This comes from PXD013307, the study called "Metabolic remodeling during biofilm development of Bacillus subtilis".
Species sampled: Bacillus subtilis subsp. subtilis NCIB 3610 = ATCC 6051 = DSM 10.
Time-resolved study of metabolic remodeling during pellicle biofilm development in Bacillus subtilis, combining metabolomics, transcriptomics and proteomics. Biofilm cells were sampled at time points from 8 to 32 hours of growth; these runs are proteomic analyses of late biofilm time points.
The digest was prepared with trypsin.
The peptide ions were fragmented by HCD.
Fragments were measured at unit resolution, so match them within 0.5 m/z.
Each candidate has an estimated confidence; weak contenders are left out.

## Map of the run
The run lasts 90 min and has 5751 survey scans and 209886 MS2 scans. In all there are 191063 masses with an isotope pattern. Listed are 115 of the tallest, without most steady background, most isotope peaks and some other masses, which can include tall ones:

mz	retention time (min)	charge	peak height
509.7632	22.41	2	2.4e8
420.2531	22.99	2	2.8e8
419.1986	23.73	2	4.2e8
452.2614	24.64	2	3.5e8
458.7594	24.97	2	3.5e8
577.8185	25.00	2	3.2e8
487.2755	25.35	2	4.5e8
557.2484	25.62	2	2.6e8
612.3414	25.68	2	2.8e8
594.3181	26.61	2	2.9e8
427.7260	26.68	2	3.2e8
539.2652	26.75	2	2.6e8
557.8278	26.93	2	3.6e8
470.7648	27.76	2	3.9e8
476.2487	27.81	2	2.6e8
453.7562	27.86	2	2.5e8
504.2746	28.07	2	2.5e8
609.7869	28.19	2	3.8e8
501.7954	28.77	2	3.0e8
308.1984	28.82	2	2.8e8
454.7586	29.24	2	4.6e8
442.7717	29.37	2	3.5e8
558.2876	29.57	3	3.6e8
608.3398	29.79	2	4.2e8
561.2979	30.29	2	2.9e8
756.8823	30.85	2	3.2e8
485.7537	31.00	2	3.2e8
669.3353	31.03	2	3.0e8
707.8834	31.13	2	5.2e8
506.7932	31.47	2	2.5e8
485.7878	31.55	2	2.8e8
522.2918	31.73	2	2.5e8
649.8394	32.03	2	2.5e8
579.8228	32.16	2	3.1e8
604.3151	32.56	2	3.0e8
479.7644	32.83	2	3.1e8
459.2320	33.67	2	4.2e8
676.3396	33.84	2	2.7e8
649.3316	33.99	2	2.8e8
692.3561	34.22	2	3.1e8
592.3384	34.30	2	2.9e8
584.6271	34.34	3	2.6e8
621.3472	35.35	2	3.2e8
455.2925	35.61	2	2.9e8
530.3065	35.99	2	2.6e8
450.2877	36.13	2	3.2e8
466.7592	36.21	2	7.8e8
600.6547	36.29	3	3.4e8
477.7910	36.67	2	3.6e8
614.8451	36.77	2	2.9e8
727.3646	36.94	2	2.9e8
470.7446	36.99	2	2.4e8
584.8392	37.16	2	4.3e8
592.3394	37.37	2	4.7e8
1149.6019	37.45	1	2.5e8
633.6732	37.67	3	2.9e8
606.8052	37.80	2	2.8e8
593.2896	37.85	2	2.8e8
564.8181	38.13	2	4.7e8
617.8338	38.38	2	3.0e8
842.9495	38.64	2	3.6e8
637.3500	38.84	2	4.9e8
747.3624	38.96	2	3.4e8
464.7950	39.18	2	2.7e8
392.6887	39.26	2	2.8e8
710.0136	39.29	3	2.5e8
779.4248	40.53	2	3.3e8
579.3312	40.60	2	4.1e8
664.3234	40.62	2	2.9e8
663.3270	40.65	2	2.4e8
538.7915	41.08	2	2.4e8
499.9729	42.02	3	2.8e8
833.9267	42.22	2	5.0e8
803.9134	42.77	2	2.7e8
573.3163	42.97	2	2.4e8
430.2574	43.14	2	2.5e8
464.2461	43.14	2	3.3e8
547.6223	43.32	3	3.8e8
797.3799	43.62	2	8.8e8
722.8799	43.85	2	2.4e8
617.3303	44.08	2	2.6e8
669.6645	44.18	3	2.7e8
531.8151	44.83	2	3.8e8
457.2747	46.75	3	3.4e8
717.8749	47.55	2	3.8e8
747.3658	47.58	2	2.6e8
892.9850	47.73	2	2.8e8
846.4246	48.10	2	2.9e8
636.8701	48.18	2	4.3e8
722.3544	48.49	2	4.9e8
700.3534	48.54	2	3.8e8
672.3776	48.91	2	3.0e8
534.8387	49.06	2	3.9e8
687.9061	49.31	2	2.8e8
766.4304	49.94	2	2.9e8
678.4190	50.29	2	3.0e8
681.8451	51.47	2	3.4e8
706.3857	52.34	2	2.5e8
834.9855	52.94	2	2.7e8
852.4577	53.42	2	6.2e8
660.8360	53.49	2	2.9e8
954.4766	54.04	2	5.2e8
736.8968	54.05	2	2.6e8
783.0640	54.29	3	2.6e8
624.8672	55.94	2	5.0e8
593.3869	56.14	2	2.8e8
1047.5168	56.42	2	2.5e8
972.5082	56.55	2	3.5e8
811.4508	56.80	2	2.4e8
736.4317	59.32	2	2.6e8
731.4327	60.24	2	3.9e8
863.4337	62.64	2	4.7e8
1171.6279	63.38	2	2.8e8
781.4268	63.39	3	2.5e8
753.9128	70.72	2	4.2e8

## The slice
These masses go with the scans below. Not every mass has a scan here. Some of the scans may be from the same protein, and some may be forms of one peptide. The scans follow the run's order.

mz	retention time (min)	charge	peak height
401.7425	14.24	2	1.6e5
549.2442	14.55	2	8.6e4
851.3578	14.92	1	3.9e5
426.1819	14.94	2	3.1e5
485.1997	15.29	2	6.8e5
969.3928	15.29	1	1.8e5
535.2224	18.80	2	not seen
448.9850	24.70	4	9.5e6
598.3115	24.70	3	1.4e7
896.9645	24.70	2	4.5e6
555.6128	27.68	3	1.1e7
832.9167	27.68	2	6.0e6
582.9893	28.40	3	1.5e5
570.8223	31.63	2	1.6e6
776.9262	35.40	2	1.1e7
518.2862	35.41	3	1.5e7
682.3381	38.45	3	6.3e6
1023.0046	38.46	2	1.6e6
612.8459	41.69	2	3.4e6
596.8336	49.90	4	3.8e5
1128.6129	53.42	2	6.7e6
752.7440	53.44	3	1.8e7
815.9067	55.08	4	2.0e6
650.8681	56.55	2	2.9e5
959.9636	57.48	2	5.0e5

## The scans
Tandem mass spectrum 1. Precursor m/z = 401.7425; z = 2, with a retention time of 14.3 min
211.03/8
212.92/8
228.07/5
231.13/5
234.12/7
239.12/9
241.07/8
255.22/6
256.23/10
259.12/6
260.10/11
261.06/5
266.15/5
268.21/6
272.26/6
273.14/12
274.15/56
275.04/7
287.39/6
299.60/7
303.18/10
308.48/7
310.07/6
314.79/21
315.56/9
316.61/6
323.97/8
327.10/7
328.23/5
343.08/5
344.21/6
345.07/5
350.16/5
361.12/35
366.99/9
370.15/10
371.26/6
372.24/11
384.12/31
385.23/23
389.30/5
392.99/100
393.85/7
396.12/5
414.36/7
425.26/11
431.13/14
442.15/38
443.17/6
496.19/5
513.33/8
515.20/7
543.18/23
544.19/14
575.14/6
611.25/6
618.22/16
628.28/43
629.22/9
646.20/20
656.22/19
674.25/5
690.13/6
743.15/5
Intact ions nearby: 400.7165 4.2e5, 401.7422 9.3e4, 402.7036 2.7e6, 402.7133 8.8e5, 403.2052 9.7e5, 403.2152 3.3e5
Sequence: RIGDTLK, weak
Source protein: Flagellar hook-associated protein 2 (B4122_1812, A0AAP1EBG6), if the peptide is right
Annotation: y2 = 260.10 | b3-NH3 = 310.07 | b3 = 327.10 | y3-NH3 = 344.21 | y3 = 361.12 | p-H2O++ = 392.99 | b4 = 442.15 | b4 isotope = 443.17 | b5 = 543.18 | a6 or y6-H2O = 628.28 | y6 = 646.20 | b6 = 656.22

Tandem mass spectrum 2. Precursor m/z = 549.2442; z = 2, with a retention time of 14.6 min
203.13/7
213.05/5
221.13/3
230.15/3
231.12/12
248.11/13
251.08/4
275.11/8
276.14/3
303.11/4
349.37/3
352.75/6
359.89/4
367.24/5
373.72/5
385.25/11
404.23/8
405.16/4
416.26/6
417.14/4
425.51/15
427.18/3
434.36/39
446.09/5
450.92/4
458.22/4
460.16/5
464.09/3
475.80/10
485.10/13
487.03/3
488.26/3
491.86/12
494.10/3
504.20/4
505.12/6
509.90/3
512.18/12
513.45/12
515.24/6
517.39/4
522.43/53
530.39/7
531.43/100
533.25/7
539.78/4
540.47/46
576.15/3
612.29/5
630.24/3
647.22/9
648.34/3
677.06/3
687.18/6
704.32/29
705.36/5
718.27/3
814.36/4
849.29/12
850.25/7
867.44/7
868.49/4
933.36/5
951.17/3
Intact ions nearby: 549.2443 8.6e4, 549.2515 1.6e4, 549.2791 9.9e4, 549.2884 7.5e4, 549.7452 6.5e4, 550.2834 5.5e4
Sequence: DDYGNETRK, strong
Source protein: Bacillopeptidase F (bpr, P16397)
Annotation: a2 = 203.13 | b2-H2O = 213.05 | b2 = 231.12 | y2 = 303.11 | y3 = 404.23 | y7++ = 434.36 | y8++ = 491.86 | y4-H2O = 515.24 | y4 = 533.25 | p-H2O++ = 540.47 | y5-NH3 = 630.24 | y5 = 647.22 | y5 isotope = 648.34 | y6 = 704.32 | y6 isotope = 705.36 | y7 = 867.44 | y7 isotope = 868.49 | b8-H2O = 933.36

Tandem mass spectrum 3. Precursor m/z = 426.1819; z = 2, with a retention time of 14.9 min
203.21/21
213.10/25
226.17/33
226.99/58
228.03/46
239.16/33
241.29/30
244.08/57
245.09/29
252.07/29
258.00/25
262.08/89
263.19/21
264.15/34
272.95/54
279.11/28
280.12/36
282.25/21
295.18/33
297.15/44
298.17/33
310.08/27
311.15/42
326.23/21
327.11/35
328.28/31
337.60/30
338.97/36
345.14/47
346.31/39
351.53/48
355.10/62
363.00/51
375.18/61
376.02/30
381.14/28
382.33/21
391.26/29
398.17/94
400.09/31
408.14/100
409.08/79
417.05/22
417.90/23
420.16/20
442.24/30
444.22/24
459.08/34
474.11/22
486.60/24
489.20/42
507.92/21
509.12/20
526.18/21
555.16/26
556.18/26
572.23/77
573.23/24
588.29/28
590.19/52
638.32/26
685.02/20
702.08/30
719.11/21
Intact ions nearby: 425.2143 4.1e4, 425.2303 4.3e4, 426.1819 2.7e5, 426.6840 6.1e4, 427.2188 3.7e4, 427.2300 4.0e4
Sequence: LNM[+15.9949]NTEN, very strong
Source protein: Bacillopeptidase F (bpr, P16397)
Annotation: y2 = 262.08 | y3 = 363.00 | b3 = 375.18 | p-H2O++ = 417.05 | b4 = 489.20 | b5-H2O = 572.23 | b5 = 590.19

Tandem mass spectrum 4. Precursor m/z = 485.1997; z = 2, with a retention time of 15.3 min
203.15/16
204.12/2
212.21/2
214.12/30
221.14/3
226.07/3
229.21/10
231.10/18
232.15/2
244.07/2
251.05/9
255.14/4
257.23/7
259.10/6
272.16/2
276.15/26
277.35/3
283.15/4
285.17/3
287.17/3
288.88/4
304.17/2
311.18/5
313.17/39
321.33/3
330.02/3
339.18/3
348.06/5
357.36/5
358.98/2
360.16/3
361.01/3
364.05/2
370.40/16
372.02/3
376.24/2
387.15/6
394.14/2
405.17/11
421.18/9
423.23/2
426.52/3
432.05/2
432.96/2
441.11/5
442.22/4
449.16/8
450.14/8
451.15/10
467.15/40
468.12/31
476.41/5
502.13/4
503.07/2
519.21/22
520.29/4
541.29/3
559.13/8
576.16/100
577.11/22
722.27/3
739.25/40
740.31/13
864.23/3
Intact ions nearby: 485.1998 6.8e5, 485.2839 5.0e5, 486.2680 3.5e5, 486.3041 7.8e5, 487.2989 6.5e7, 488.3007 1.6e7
Against scan 2, the neutral mass is about 128.09 Da lighter. Recurring here: that scan's b2. Shifted by that mass: that scan's y3 to 276.15 (y2 here), y4 to 405.17 (y3 here), y5 to 519.21 (y4 here), y6 to 576.16 (y5 here), y7 to 739.25 (y6 here).
Sequence: DDYGNETR, very strong
Source protein: Bacillopeptidase F (bpr, P16397)
Annotation: a2 = 203.15 | b2 = 231.10 | y4-H2O++ = 251.05 | y2-NH3 = 259.10 | y2 = 276.15 | y6++ = 370.40 | y3-H2O = 387.15 | b3 = 394.14 | y3 = 405.17 | b4 = 451.15 | y4 = 519.21 | y4 isotope = 520.29 | y5 = 576.16 | y5 isotope = 577.11 | y6-NH3 = 722.27 | y6 = 739.25 | y6 isotope = 740.31

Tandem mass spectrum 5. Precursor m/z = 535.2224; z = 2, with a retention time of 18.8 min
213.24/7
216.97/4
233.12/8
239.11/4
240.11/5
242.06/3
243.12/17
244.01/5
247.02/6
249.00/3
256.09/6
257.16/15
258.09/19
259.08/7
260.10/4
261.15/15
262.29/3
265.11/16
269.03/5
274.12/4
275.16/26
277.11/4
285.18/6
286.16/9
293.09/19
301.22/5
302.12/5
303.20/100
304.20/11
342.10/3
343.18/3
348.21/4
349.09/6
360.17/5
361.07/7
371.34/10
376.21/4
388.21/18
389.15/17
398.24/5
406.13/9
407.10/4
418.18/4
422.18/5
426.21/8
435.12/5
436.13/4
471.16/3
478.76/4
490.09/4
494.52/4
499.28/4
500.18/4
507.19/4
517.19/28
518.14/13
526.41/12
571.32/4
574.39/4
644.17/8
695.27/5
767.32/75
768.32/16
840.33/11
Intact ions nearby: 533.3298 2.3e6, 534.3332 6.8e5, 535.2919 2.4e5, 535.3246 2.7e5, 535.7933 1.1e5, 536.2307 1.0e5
Sequence: not identified

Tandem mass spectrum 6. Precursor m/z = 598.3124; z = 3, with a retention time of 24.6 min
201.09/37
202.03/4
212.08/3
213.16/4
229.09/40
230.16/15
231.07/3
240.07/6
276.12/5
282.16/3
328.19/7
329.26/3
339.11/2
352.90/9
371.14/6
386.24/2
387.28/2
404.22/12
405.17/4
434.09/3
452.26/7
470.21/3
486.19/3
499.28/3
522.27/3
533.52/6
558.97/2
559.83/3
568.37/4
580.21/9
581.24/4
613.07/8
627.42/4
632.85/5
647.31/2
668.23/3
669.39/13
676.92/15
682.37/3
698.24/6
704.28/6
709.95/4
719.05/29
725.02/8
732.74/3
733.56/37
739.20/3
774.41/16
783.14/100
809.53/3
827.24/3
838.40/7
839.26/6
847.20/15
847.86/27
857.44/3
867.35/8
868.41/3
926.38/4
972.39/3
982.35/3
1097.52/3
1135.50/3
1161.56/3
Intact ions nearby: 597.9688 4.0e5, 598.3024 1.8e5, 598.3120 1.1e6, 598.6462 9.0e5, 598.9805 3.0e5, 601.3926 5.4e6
Compared with scan 2, the neutral mass is about 695.44 Da heavier. Shared peaks include scan 2's y3, y5, y6, y7 and y7++. Moved by the same mass: that scan's b2 to 926.38 (b8 here).
Sequence: VEVIVRDDYGNETRK, very strong
Source protein: Bacillopeptidase F (bpr, P16397)
Annotation: a2 = 201.09 | b2 = 229.09 | b3 = 328.19 | y6++ = 352.90 | y3-H2O = 386.24 | y3 = 404.22 | y3 isotope = 405.17 | y7++ = 434.09 | y10++ = 627.42 | y5 = 647.31 | y11++ = 676.92 | y6 = 704.28 | y12++ = 733.56 | y13++ = 783.14 | y14++ = 847.86 | y7 = 867.35 | y7 isotope = 868.41 | b8 = 926.38 | y8 = 982.35 | y9 = 1097.52

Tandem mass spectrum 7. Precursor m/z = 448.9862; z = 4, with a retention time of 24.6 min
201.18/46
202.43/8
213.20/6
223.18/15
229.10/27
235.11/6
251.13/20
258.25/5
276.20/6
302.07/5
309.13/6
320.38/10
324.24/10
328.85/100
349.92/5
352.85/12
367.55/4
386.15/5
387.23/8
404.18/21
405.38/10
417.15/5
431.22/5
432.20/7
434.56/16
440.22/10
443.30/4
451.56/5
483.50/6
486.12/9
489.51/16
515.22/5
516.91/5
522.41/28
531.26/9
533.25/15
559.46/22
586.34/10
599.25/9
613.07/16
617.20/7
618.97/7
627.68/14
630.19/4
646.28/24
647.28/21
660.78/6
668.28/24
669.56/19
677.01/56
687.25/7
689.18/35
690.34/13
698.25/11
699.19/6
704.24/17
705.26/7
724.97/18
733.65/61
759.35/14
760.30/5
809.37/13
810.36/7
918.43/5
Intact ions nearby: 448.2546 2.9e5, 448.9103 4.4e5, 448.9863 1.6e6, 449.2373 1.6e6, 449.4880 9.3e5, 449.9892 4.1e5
Same neutral mass as scan 6, in a different charge state and at about the same time. The peaks in common include that scan's y3, y5, y6, y6++, y7++, y10++, y11++ and y12++.
Sequence: VEVIVRDDYGNETRK, very strong
Source protein: Bacillopeptidase F (bpr, P16397)
Annotation: a2 = 201.18 | b2 = 229.10 | y5++ = 324.24 | y6++ = 352.85 | y3-H2O = 386.15 | y3 = 404.18 | y7++ = 434.56 | y12+++ = 489.51 | y4-H2O = 515.22 | y13+++ or b5-H2O = 522.41 | y4 = 533.25 | y10++ = 627.68 | y5 = 647.28 | y11++ = 677.01 | y6-NH3 = 687.25 | y6 = 704.24 | y6 isotope = 705.26 | y12++ = 733.65

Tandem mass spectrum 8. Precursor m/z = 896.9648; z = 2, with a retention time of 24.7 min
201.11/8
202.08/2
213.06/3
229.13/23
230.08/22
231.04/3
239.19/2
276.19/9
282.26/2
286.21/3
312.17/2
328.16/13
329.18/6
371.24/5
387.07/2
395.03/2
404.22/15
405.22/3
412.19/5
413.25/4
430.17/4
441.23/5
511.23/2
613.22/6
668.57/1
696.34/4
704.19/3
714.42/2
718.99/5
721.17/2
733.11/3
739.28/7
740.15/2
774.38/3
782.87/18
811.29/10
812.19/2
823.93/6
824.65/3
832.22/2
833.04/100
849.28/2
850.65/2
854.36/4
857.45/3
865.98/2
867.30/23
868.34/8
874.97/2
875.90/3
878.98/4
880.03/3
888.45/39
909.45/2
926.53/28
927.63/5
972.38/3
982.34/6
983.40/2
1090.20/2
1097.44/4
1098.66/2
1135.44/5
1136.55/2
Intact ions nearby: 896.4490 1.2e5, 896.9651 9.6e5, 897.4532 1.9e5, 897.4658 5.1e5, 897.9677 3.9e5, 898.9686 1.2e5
The same neutral mass as scan 6, in a different charge state and at about the same time. Shared peaks include that scan's b3, b8, y3, y6, y7, y8, y9 and y13++.
Sequence: VEVIVRDDYGNETRK, very strong
Source protein: Bacillopeptidase F (bpr, P16397)
Annotation: a2 = 201.11 | b2 = 229.13 | y2-NH3 = 286.21 | b3 = 328.16 | y3 = 404.22 | y3 isotope = 405.22 | b4 = 441.23 | b6 = 696.34 | y6 = 704.19 | y13++ = 782.87 | b7 = 811.29 | b7 isotope = 812.19 | y7 = 867.30 | y7 isotope = 868.34 | b8 = 926.53 | b8 isotope = 927.63 | y8 = 982.34 | y8 isotope = 983.40 | y9 = 1097.44

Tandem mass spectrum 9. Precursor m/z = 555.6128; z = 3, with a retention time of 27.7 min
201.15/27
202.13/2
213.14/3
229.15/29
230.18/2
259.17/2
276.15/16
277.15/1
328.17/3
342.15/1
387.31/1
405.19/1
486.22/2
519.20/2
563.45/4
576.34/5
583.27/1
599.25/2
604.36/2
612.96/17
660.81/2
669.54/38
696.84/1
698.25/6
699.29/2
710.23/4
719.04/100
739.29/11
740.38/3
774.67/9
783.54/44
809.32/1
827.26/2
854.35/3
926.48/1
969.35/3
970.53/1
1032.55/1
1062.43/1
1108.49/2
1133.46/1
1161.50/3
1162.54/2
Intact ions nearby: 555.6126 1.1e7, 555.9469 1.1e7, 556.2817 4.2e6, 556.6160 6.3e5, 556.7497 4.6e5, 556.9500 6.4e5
Relative to scan 8, the neutral mass is about 128.10 Da lighter. Shared peaks include scan 8's b2, b3 and b8. Shifted by that mass: that scan's y3 to 276.15 (y2 here), y6 to 576.34 (y5 here), y7 to 739.29 (y6 here), y8 to 854.35 (y7 here), y9 to 969.35 (y8 here).
Sequence: VEVIVRDDYGNETR, very strong
Source protein: Bacillopeptidase F (bpr, P16397)
Annotation: a2 = 201.15 | b2 = 229.15 | y2 = 276.15 | b3 = 328.17 | y9++ = 563.45 | y5 = 576.34 | y10++ = 612.96 | y11++ = 669.54 | y12++ = 719.04 | y6 = 739.29 | y6 isotope = 740.38 | y13-H2O++ or y13-NH3++ = 774.67 | y13++ = 783.54 | y7 = 854.35 | b8 = 926.48 | y8 = 969.35 | y8 isotope = 970.53 | y9-NH3 = 1108.49

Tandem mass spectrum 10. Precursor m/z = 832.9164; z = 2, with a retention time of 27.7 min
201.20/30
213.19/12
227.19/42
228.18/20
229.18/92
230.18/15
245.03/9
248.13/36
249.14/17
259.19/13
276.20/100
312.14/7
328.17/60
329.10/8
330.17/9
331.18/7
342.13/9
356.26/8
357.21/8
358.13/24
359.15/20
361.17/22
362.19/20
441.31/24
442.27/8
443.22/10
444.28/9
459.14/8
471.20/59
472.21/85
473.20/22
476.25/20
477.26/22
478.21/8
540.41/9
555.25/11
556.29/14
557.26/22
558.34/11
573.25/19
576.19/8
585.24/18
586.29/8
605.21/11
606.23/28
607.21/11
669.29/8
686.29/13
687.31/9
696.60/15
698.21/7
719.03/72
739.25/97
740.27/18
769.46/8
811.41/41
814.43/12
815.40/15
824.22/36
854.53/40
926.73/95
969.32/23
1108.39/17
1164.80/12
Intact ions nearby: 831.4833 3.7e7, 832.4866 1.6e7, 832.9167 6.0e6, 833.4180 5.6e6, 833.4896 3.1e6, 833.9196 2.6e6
The same neutral mass as scan 9, in a different charge state and at about the same time. Recurring here: that scan's b8, y2, y5, y6, y7, y8, y11++ and y12++.
Sequence: VEVIVRDDYGNETR, very strong
Source protein: Bacillopeptidase F (bpr, P16397)
Annotation: a2 = 201.20 | b2 = 229.18 | y2-NH3 = 259.19 | y2 = 276.20 | b3 = 328.17 | b4 = 441.31 | b4 isotope = 442.27 | b5 = 540.41 | y5 = 576.19 | y11++ = 669.29 | b6 = 696.60 | y12++ = 719.03 | y6 = 739.25 | y6 isotope = 740.27 | b7 = 811.41 | p-H2O++ = 824.22 | y7 = 854.53 | b8 = 926.73 | y8 = 969.32

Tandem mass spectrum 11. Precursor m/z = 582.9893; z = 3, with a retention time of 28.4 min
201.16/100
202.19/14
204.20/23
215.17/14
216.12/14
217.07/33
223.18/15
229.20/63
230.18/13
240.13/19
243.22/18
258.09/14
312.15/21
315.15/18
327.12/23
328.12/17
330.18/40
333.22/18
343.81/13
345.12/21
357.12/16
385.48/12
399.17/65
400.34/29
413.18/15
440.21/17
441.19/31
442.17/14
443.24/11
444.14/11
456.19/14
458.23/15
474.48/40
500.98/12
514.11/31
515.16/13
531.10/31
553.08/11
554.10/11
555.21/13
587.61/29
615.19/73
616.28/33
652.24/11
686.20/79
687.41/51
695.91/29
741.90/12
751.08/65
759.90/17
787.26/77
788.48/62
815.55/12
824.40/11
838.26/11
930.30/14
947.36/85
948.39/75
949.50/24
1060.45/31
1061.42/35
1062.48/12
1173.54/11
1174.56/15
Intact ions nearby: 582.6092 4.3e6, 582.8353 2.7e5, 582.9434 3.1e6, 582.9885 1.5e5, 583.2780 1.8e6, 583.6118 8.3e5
Sequence: HKSQRYFINSPTIR, very weak
Source protein: Autolysin (B4122_3705, A0AAP1E6U5), if the peptide is right
Annotation: y8++ or b7++ = 474.48 | b8++ = 531.10 | y5-H2O = 555.21 | b9++ = 587.61 | y12++ = 741.90 | b13++ = 787.26 | y8 or b7 = 947.36 | b8 = 1060.45 | b9 = 1174.56

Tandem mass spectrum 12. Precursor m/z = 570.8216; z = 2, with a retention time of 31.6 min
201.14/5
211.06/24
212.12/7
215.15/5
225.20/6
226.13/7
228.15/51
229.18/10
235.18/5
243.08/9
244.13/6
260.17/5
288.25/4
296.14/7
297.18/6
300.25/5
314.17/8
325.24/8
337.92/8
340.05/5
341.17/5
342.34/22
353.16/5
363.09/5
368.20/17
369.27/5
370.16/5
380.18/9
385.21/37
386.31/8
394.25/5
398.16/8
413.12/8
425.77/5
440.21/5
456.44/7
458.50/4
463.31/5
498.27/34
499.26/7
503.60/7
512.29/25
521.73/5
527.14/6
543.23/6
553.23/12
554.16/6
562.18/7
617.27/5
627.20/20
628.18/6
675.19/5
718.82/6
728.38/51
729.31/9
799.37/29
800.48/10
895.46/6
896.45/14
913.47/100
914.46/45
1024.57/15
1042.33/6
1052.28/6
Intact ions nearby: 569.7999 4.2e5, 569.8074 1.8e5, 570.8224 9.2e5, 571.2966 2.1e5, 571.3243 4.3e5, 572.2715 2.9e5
Sequence: VQNATELPLR, very strong
Source protein: Bacillopeptidase F (bpr, P16397)
Annotation: b2-NH3 = 211.06 | b2 = 228.15 | y2 = 288.25 | a3 = 314.17 | b3-NH3 = 325.24 | y3-NH3 = 368.20 | y3-NH3 isotope = 369.27 | y3 = 385.21 | y3 isotope = 386.31 | b4 = 413.12 | y4 = 498.27 | y4 isotope = 499.26 | y9-H2O++ = 512.29 | y5 = 627.20 | y5 isotope = 628.18 | y6 = 728.38 | y6 isotope = 729.31 | y7 = 799.37 | y7 isotope = 800.48 | y8-H2O = 895.46 | y8-NH3 = 896.45 | y8 = 913.47 | y8 isotope = 914.46 | y9-NH3 = 1024.57

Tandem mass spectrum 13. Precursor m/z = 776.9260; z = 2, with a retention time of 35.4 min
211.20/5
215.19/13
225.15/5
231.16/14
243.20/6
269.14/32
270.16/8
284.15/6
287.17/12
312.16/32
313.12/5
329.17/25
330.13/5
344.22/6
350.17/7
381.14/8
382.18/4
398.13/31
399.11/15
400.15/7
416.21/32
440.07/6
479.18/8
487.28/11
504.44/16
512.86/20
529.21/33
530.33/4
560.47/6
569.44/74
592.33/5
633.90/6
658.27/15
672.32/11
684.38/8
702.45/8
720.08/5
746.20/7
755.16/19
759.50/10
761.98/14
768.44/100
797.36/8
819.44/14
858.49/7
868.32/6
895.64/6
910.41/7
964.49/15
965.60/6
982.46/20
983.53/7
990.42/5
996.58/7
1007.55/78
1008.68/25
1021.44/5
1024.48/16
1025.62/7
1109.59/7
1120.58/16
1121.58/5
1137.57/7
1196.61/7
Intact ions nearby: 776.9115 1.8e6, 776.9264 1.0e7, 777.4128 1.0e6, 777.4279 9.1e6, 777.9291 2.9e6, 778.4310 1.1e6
Sequence: NATELPLREISPGR, very strong
Source protein: Bacillopeptidase F (bpr, P16397)
Annotation: b3-H2O = 269.14 | b3 = 287.17 | y3-NH3 = 312.16 | y3 = 329.17 | b4-H2O = 398.13 | y4 = 416.21 | y9++ or b9++ = 512.86 | b5 or y5 = 529.21 | y10++ or b10++ = 569.44 | y11++ = 633.90 | y6 = 658.27 | y12++ = 684.38 | y13++ = 720.08 | y7-NH3 = 797.36 | y8-NH3 = 910.41 | a9 = 996.58 | y9-NH3 or b9-NH3 = 1007.55 | b9 or y9 = 1024.48 | a10 = 1109.59 | b10-NH3 or y10-NH3 = 1120.58 | a11 = 1196.61

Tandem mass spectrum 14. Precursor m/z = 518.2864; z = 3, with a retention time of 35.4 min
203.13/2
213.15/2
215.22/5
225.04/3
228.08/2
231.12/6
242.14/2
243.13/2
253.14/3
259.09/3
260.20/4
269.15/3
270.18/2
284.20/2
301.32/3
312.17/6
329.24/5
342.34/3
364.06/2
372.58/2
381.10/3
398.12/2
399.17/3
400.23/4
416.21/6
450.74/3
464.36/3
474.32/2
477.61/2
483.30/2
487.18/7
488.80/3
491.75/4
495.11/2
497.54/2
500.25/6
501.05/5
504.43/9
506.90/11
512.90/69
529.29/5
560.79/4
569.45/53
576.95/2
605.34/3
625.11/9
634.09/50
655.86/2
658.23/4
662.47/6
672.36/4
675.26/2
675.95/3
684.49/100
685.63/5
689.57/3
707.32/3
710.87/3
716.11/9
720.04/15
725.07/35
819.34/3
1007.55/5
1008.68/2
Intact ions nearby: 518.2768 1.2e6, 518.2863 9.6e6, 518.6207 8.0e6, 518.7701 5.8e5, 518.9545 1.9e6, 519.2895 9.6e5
Same neutral mass as scan 13, at another charge and at about the same time. Recurring here: scan 13's y3, y11++, y12++ and y13++.
Sequence: NATELPLREISPGR, very strong
Source protein: Bacillopeptidase F (bpr, P16397)
Annotation: b3-H2O = 269.15 | y3-NH3 = 312.17 | y3 = 329.24 | y8++ = 464.36 | b9++ or y9++ = 512.90 | b10++ or y10++ = 569.45 | y11-H2O++ = 625.11 | y11++ = 634.09 | y12++ = 684.49 | y13++ = 720.04

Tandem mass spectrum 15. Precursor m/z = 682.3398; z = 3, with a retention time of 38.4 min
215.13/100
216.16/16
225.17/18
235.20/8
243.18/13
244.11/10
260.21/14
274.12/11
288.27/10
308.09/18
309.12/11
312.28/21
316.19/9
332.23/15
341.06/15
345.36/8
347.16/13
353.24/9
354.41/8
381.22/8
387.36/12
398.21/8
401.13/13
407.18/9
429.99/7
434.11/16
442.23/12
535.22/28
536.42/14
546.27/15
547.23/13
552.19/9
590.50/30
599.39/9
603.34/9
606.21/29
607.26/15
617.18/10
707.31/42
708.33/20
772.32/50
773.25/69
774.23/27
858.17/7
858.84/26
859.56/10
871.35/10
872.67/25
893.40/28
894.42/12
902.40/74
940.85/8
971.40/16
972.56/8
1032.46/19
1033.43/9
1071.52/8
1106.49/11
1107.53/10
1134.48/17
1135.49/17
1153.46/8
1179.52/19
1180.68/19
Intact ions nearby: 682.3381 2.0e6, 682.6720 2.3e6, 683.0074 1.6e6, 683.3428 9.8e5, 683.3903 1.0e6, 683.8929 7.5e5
Sequence: EISPGRYEGYWTATSSIK, very strong
Source protein: Bacillopeptidase F (bpr, P16397)
Annotation: a2 = 215.13 | y2 = 260.21 | y7-H2O++ = 345.36 | y3 = 347.16 | y4 = 434.11 | y5 = 535.22 | y6 = 606.21 | y6 isotope = 607.26 | y7 = 707.31 | y7 isotope = 708.33 | y13-H2O++ = 772.32 | y15++ = 858.84 | y8 = 893.40 | y8 isotope = 894.42 | y16++ = 902.40 | b17-H2O++ = 940.85 | b9-H2O = 971.40 | b9-H2O isotope = 972.56 | b10-H2O = 1134.48

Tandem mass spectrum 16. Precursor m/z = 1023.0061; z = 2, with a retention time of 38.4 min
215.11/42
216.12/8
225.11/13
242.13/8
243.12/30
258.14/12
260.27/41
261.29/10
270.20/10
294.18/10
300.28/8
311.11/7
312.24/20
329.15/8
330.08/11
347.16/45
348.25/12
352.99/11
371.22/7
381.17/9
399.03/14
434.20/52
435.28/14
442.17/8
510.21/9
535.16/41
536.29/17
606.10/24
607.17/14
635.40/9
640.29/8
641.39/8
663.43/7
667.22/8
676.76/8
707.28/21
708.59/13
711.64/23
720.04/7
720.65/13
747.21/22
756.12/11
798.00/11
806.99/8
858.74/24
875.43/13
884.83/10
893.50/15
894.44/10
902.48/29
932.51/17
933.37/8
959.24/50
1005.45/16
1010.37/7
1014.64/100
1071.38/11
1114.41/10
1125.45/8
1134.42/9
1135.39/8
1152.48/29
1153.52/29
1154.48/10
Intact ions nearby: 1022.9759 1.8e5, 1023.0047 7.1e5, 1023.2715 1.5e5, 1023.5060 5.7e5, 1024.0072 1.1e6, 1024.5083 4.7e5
Same neutral mass as scan 15, in a different charge state and at about the same time. The peaks in common include that scan's y2, y3, y4, y5, y6, y7 and y8.
Sequence: EISPGRYEGYWTATSSIK, very strong
Source protein: Bacillopeptidase F (bpr, P16397)
Annotation: a2 = 215.11 | b2-H2O = 225.11 | y2-H2O = 242.13 | b2 = 243.12 | y2 = 260.27 | b3-H2O = 312.24 | y3-H2O = 329.15 | b3 = 330.08 | y3 = 347.16 | a4 = 399.03 | y4 = 434.20 | y4 isotope = 435.28 | y5 = 535.16 | y5 isotope = 536.29 | y6 = 606.10 | b6 = 640.29 | y7 = 707.28 | y8-H2O = 875.43 | y8 = 893.50 | y8 isotope = 894.44 | b8 = 932.51 | b8 isotope = 933.37 | b10-H2O = 1134.42 | b10 = 1152.48

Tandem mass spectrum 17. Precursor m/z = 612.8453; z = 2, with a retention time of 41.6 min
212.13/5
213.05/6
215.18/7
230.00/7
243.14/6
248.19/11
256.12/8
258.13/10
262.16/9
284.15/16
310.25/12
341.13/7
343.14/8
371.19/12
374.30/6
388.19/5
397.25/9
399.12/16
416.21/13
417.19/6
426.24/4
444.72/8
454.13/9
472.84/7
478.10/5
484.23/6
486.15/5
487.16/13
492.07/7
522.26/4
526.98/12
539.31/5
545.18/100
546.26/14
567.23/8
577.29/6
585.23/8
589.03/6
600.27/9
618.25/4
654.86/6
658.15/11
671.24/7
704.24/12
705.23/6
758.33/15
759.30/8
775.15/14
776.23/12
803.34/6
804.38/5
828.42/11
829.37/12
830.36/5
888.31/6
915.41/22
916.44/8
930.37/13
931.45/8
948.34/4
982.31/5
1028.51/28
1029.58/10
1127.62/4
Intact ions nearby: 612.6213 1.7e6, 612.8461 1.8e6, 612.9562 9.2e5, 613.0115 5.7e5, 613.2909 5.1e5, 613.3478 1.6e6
Sequence: PVISGLIPGEDK, very strong
Source protein: Bacillopeptidase F (bpr, P16397)
Annotation: y2 = 262.16 | b3 = 310.25 | b4 = 397.25 | a5 = 426.24 | b5 = 454.13 | a6 = 539.31 | y5 = 545.18 | y5 isotope = 546.26 | b6 = 567.23 | y6 = 658.15 | y8 = 828.42 | y9 = 915.41 | y9 isotope = 916.44 | y10 = 1028.51 | y10 isotope = 1029.58 | y11 = 1127.62

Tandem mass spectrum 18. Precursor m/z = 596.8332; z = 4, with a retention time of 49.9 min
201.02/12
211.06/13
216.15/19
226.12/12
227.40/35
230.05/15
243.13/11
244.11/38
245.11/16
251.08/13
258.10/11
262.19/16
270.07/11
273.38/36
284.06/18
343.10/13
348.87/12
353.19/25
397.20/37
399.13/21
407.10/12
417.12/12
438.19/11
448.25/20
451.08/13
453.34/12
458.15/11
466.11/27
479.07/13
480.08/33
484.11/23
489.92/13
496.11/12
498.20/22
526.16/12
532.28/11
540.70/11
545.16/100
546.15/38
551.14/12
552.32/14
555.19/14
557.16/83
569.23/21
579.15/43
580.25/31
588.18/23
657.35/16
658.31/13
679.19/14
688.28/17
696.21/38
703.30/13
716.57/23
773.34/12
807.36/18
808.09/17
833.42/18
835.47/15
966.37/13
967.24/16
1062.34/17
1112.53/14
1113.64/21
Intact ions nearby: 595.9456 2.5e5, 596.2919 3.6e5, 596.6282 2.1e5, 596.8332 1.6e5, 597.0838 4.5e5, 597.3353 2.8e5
Sequence: KTVIDVNFDKPVISGLIPGEDK, very strong
Source protein: Bacillopeptidase F (bpr, P16397)
Annotation: b2 = 230.05 | y2 = 262.19 | y5++ = 273.38 | y4 = 448.25 | y5 = 545.16 | y5 isotope = 546.15 | b5 = 557.16 | b12++ = 679.19 | b15++ = 807.36 | y15++ = 808.09 | b20++ = 1062.34

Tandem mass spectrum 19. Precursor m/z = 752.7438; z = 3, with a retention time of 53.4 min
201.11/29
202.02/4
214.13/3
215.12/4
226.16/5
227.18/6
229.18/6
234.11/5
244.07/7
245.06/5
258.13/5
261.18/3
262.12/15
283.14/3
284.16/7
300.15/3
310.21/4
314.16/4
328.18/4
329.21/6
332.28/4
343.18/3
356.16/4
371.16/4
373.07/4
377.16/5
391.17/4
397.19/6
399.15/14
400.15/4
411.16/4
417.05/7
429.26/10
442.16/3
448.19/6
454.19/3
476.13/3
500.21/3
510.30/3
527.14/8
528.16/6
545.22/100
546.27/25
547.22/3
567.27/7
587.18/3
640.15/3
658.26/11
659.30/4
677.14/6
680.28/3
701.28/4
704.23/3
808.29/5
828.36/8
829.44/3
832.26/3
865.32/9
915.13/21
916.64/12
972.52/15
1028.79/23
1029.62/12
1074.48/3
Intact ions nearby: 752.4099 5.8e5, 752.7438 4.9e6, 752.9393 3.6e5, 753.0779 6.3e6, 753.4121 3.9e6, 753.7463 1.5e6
Relative to scan 18, the neutral mass is about 128.09 Da lighter. Shared peaks include scan 18's y2, y4 and y5. Shifted by that mass: that scan's b5 to 429.26 (b4 here).
Sequence: TVIDVNFDKPVISGLIPGEDK, very strong
Source protein: Bacillopeptidase F (bpr, P16397)
Annotation: b2 = 201.11 | y2-H2O = 244.07 | y2 = 262.12 | b3 = 314.16 | y3 = 391.17 | b4-H2O = 411.16 | b4 = 429.26 | y4 = 448.19 | b5-H2O = 510.30 | y5 = 545.22 | y5 isotope = 546.27 | y6 = 658.26 | y6 isotope = 659.30 | y8 = 828.36 | y8 isotope = 829.44 | y16++ = 865.32 | y19++ = 1028.79

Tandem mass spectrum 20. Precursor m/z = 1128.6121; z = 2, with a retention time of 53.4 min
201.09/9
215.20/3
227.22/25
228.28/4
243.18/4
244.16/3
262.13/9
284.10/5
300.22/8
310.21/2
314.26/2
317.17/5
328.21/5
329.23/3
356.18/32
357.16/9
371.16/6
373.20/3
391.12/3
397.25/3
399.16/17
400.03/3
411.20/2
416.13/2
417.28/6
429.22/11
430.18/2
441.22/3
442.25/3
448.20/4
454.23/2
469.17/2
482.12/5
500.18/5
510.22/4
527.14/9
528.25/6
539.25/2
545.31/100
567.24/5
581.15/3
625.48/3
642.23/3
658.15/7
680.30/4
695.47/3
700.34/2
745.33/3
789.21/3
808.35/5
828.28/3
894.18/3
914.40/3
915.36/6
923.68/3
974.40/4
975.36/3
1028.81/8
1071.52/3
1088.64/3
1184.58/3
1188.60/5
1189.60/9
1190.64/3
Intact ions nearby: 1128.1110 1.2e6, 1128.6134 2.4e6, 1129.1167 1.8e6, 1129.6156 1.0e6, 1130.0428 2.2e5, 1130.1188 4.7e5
Same neutral mass as scan 19, in a different charge state and at about the same time. Recurring here: scan 19's b2, b3, b4, y2, y3, y4, y5 and y8.
Sequence: TVIDVNFDKPVISGLIPGEDK, very strong
Source protein: Bacillopeptidase F (bpr, P16397)
Annotation: b2 = 201.09 | y2 = 262.13 | b3 = 314.26 | y3-H2O = 373.20 | y3 = 391.12 | b4-H2O = 411.20 | b4 = 429.22 | y4 = 448.20 | b5-H2O = 510.22 | y5-H2O = 527.14 | y5 = 545.31 | b6 = 642.23 | y8 = 828.28 | y9 = 915.36

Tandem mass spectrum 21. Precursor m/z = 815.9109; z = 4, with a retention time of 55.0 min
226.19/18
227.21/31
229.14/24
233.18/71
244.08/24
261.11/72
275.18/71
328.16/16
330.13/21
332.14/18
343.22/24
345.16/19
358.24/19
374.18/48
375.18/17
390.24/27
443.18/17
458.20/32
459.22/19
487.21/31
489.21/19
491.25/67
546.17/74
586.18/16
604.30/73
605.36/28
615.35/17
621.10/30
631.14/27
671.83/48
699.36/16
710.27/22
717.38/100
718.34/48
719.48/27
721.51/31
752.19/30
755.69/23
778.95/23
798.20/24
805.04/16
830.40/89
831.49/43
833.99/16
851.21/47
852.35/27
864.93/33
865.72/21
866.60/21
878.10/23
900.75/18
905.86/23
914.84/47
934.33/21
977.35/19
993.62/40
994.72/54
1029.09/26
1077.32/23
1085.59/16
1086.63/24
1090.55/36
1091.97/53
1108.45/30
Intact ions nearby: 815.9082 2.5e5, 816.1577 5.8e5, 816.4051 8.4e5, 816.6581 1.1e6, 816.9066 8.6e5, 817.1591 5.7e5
Sequence: none found

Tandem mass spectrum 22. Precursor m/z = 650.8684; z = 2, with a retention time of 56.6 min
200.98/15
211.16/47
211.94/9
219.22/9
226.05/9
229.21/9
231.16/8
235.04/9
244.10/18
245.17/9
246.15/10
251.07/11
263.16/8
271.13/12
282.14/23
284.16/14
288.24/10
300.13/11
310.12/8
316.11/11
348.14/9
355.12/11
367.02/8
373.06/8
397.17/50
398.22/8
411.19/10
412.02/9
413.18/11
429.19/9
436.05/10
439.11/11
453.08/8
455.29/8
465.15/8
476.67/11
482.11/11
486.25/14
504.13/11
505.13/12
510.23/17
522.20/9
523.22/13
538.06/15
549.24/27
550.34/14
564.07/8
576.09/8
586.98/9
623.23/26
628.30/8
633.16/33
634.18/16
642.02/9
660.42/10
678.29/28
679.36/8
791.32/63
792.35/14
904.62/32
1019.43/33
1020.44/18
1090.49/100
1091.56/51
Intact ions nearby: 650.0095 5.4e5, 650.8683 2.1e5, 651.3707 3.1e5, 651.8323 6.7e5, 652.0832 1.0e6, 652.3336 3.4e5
Sequence: unknown

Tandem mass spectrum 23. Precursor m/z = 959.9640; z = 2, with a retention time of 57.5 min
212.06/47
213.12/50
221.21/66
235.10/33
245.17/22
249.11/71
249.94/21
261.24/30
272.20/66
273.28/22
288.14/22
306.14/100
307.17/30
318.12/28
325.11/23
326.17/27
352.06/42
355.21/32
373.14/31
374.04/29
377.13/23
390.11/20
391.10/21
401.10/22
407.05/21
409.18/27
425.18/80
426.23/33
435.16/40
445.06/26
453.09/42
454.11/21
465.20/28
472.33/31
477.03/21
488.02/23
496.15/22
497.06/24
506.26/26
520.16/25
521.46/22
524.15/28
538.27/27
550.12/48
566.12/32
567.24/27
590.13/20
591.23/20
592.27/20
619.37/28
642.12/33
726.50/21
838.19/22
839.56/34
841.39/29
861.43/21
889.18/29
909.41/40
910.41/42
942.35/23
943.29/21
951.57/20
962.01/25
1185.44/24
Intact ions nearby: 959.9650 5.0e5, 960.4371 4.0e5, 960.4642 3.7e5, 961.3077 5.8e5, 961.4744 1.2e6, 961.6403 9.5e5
Sequence: TFGFIAPFEAGNTMYPR, very strong
Source protein: Probable peptide export permease protein YydJ (yydJ, Q45592)
Annotation: a2 = 221.21 | b2 = 249.11 | y2 = 272.20 | b3-H2O = 288.14 | b3 = 306.14 | a4 = 425.18 | y3 = 435.16 | b4 = 453.09 | a5 = 538.27 | y4 or b5 = 566.12 | b6-H2O = 619.37 | y8 = 909.41 | y10 = 1185.44

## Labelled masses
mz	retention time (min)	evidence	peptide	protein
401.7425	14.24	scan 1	RIGDTLK (only a guess)	Flagellar hook-associated protein 2 (A0AAP1EBG6), if the peptide is right
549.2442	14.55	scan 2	DDYGNETRK	bpr
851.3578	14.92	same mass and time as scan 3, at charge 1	LNM[+15.9949]NTEN	bpr
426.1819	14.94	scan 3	LNM[+15.9949]NTEN	bpr
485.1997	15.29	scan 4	DDYGNETR	bpr
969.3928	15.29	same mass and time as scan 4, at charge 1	DDYGNETR	bpr
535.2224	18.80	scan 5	unknown	-
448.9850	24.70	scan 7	VEVIVRDDYGNETRK	bpr
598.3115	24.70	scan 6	VEVIVRDDYGNETRK	bpr
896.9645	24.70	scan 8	VEVIVRDDYGNETRK	bpr
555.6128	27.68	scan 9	VEVIVRDDYGNETR	bpr
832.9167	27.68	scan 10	VEVIVRDDYGNETR	bpr
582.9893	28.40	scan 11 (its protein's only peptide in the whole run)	HKSQRYFINSPTIR (only a guess)	Autolysin (A0AAP1E6U5), if the peptide is right (rests on one peptide)
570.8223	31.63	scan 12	VQNATELPLR	bpr
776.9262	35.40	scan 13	NATELPLREISPGR	bpr
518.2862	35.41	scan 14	NATELPLREISPGR	bpr
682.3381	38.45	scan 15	EISPGRYEGYWTATSSIK	bpr
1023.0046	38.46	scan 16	EISPGRYEGYWTATSSIK	bpr
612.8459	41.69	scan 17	PVISGLIPGEDK	bpr
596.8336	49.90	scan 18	KTVIDVNFDKPVISGLIPGEDK	bpr
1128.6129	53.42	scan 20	TVIDVNFDKPVISGLIPGEDK	bpr
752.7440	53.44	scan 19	TVIDVNFDKPVISGLIPGEDK	bpr
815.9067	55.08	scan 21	unknown	-
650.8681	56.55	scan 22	unknown	-
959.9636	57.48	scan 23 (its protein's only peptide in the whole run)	TFGFIAPFEAGNTMYPR	yydJ (rests on one peptide)

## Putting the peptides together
- Scans 2, 3, 4, 6, 7, 8, 9, 10, 12, 13, 14, 15, 16, 17, 18, 19 and 20: 11 peptides of Bacillopeptidase F (bpr, P16397). These scans cover residues 1318-1339, 1374-1401, 1407-1421 and 1427-1433 of its 1433 residues.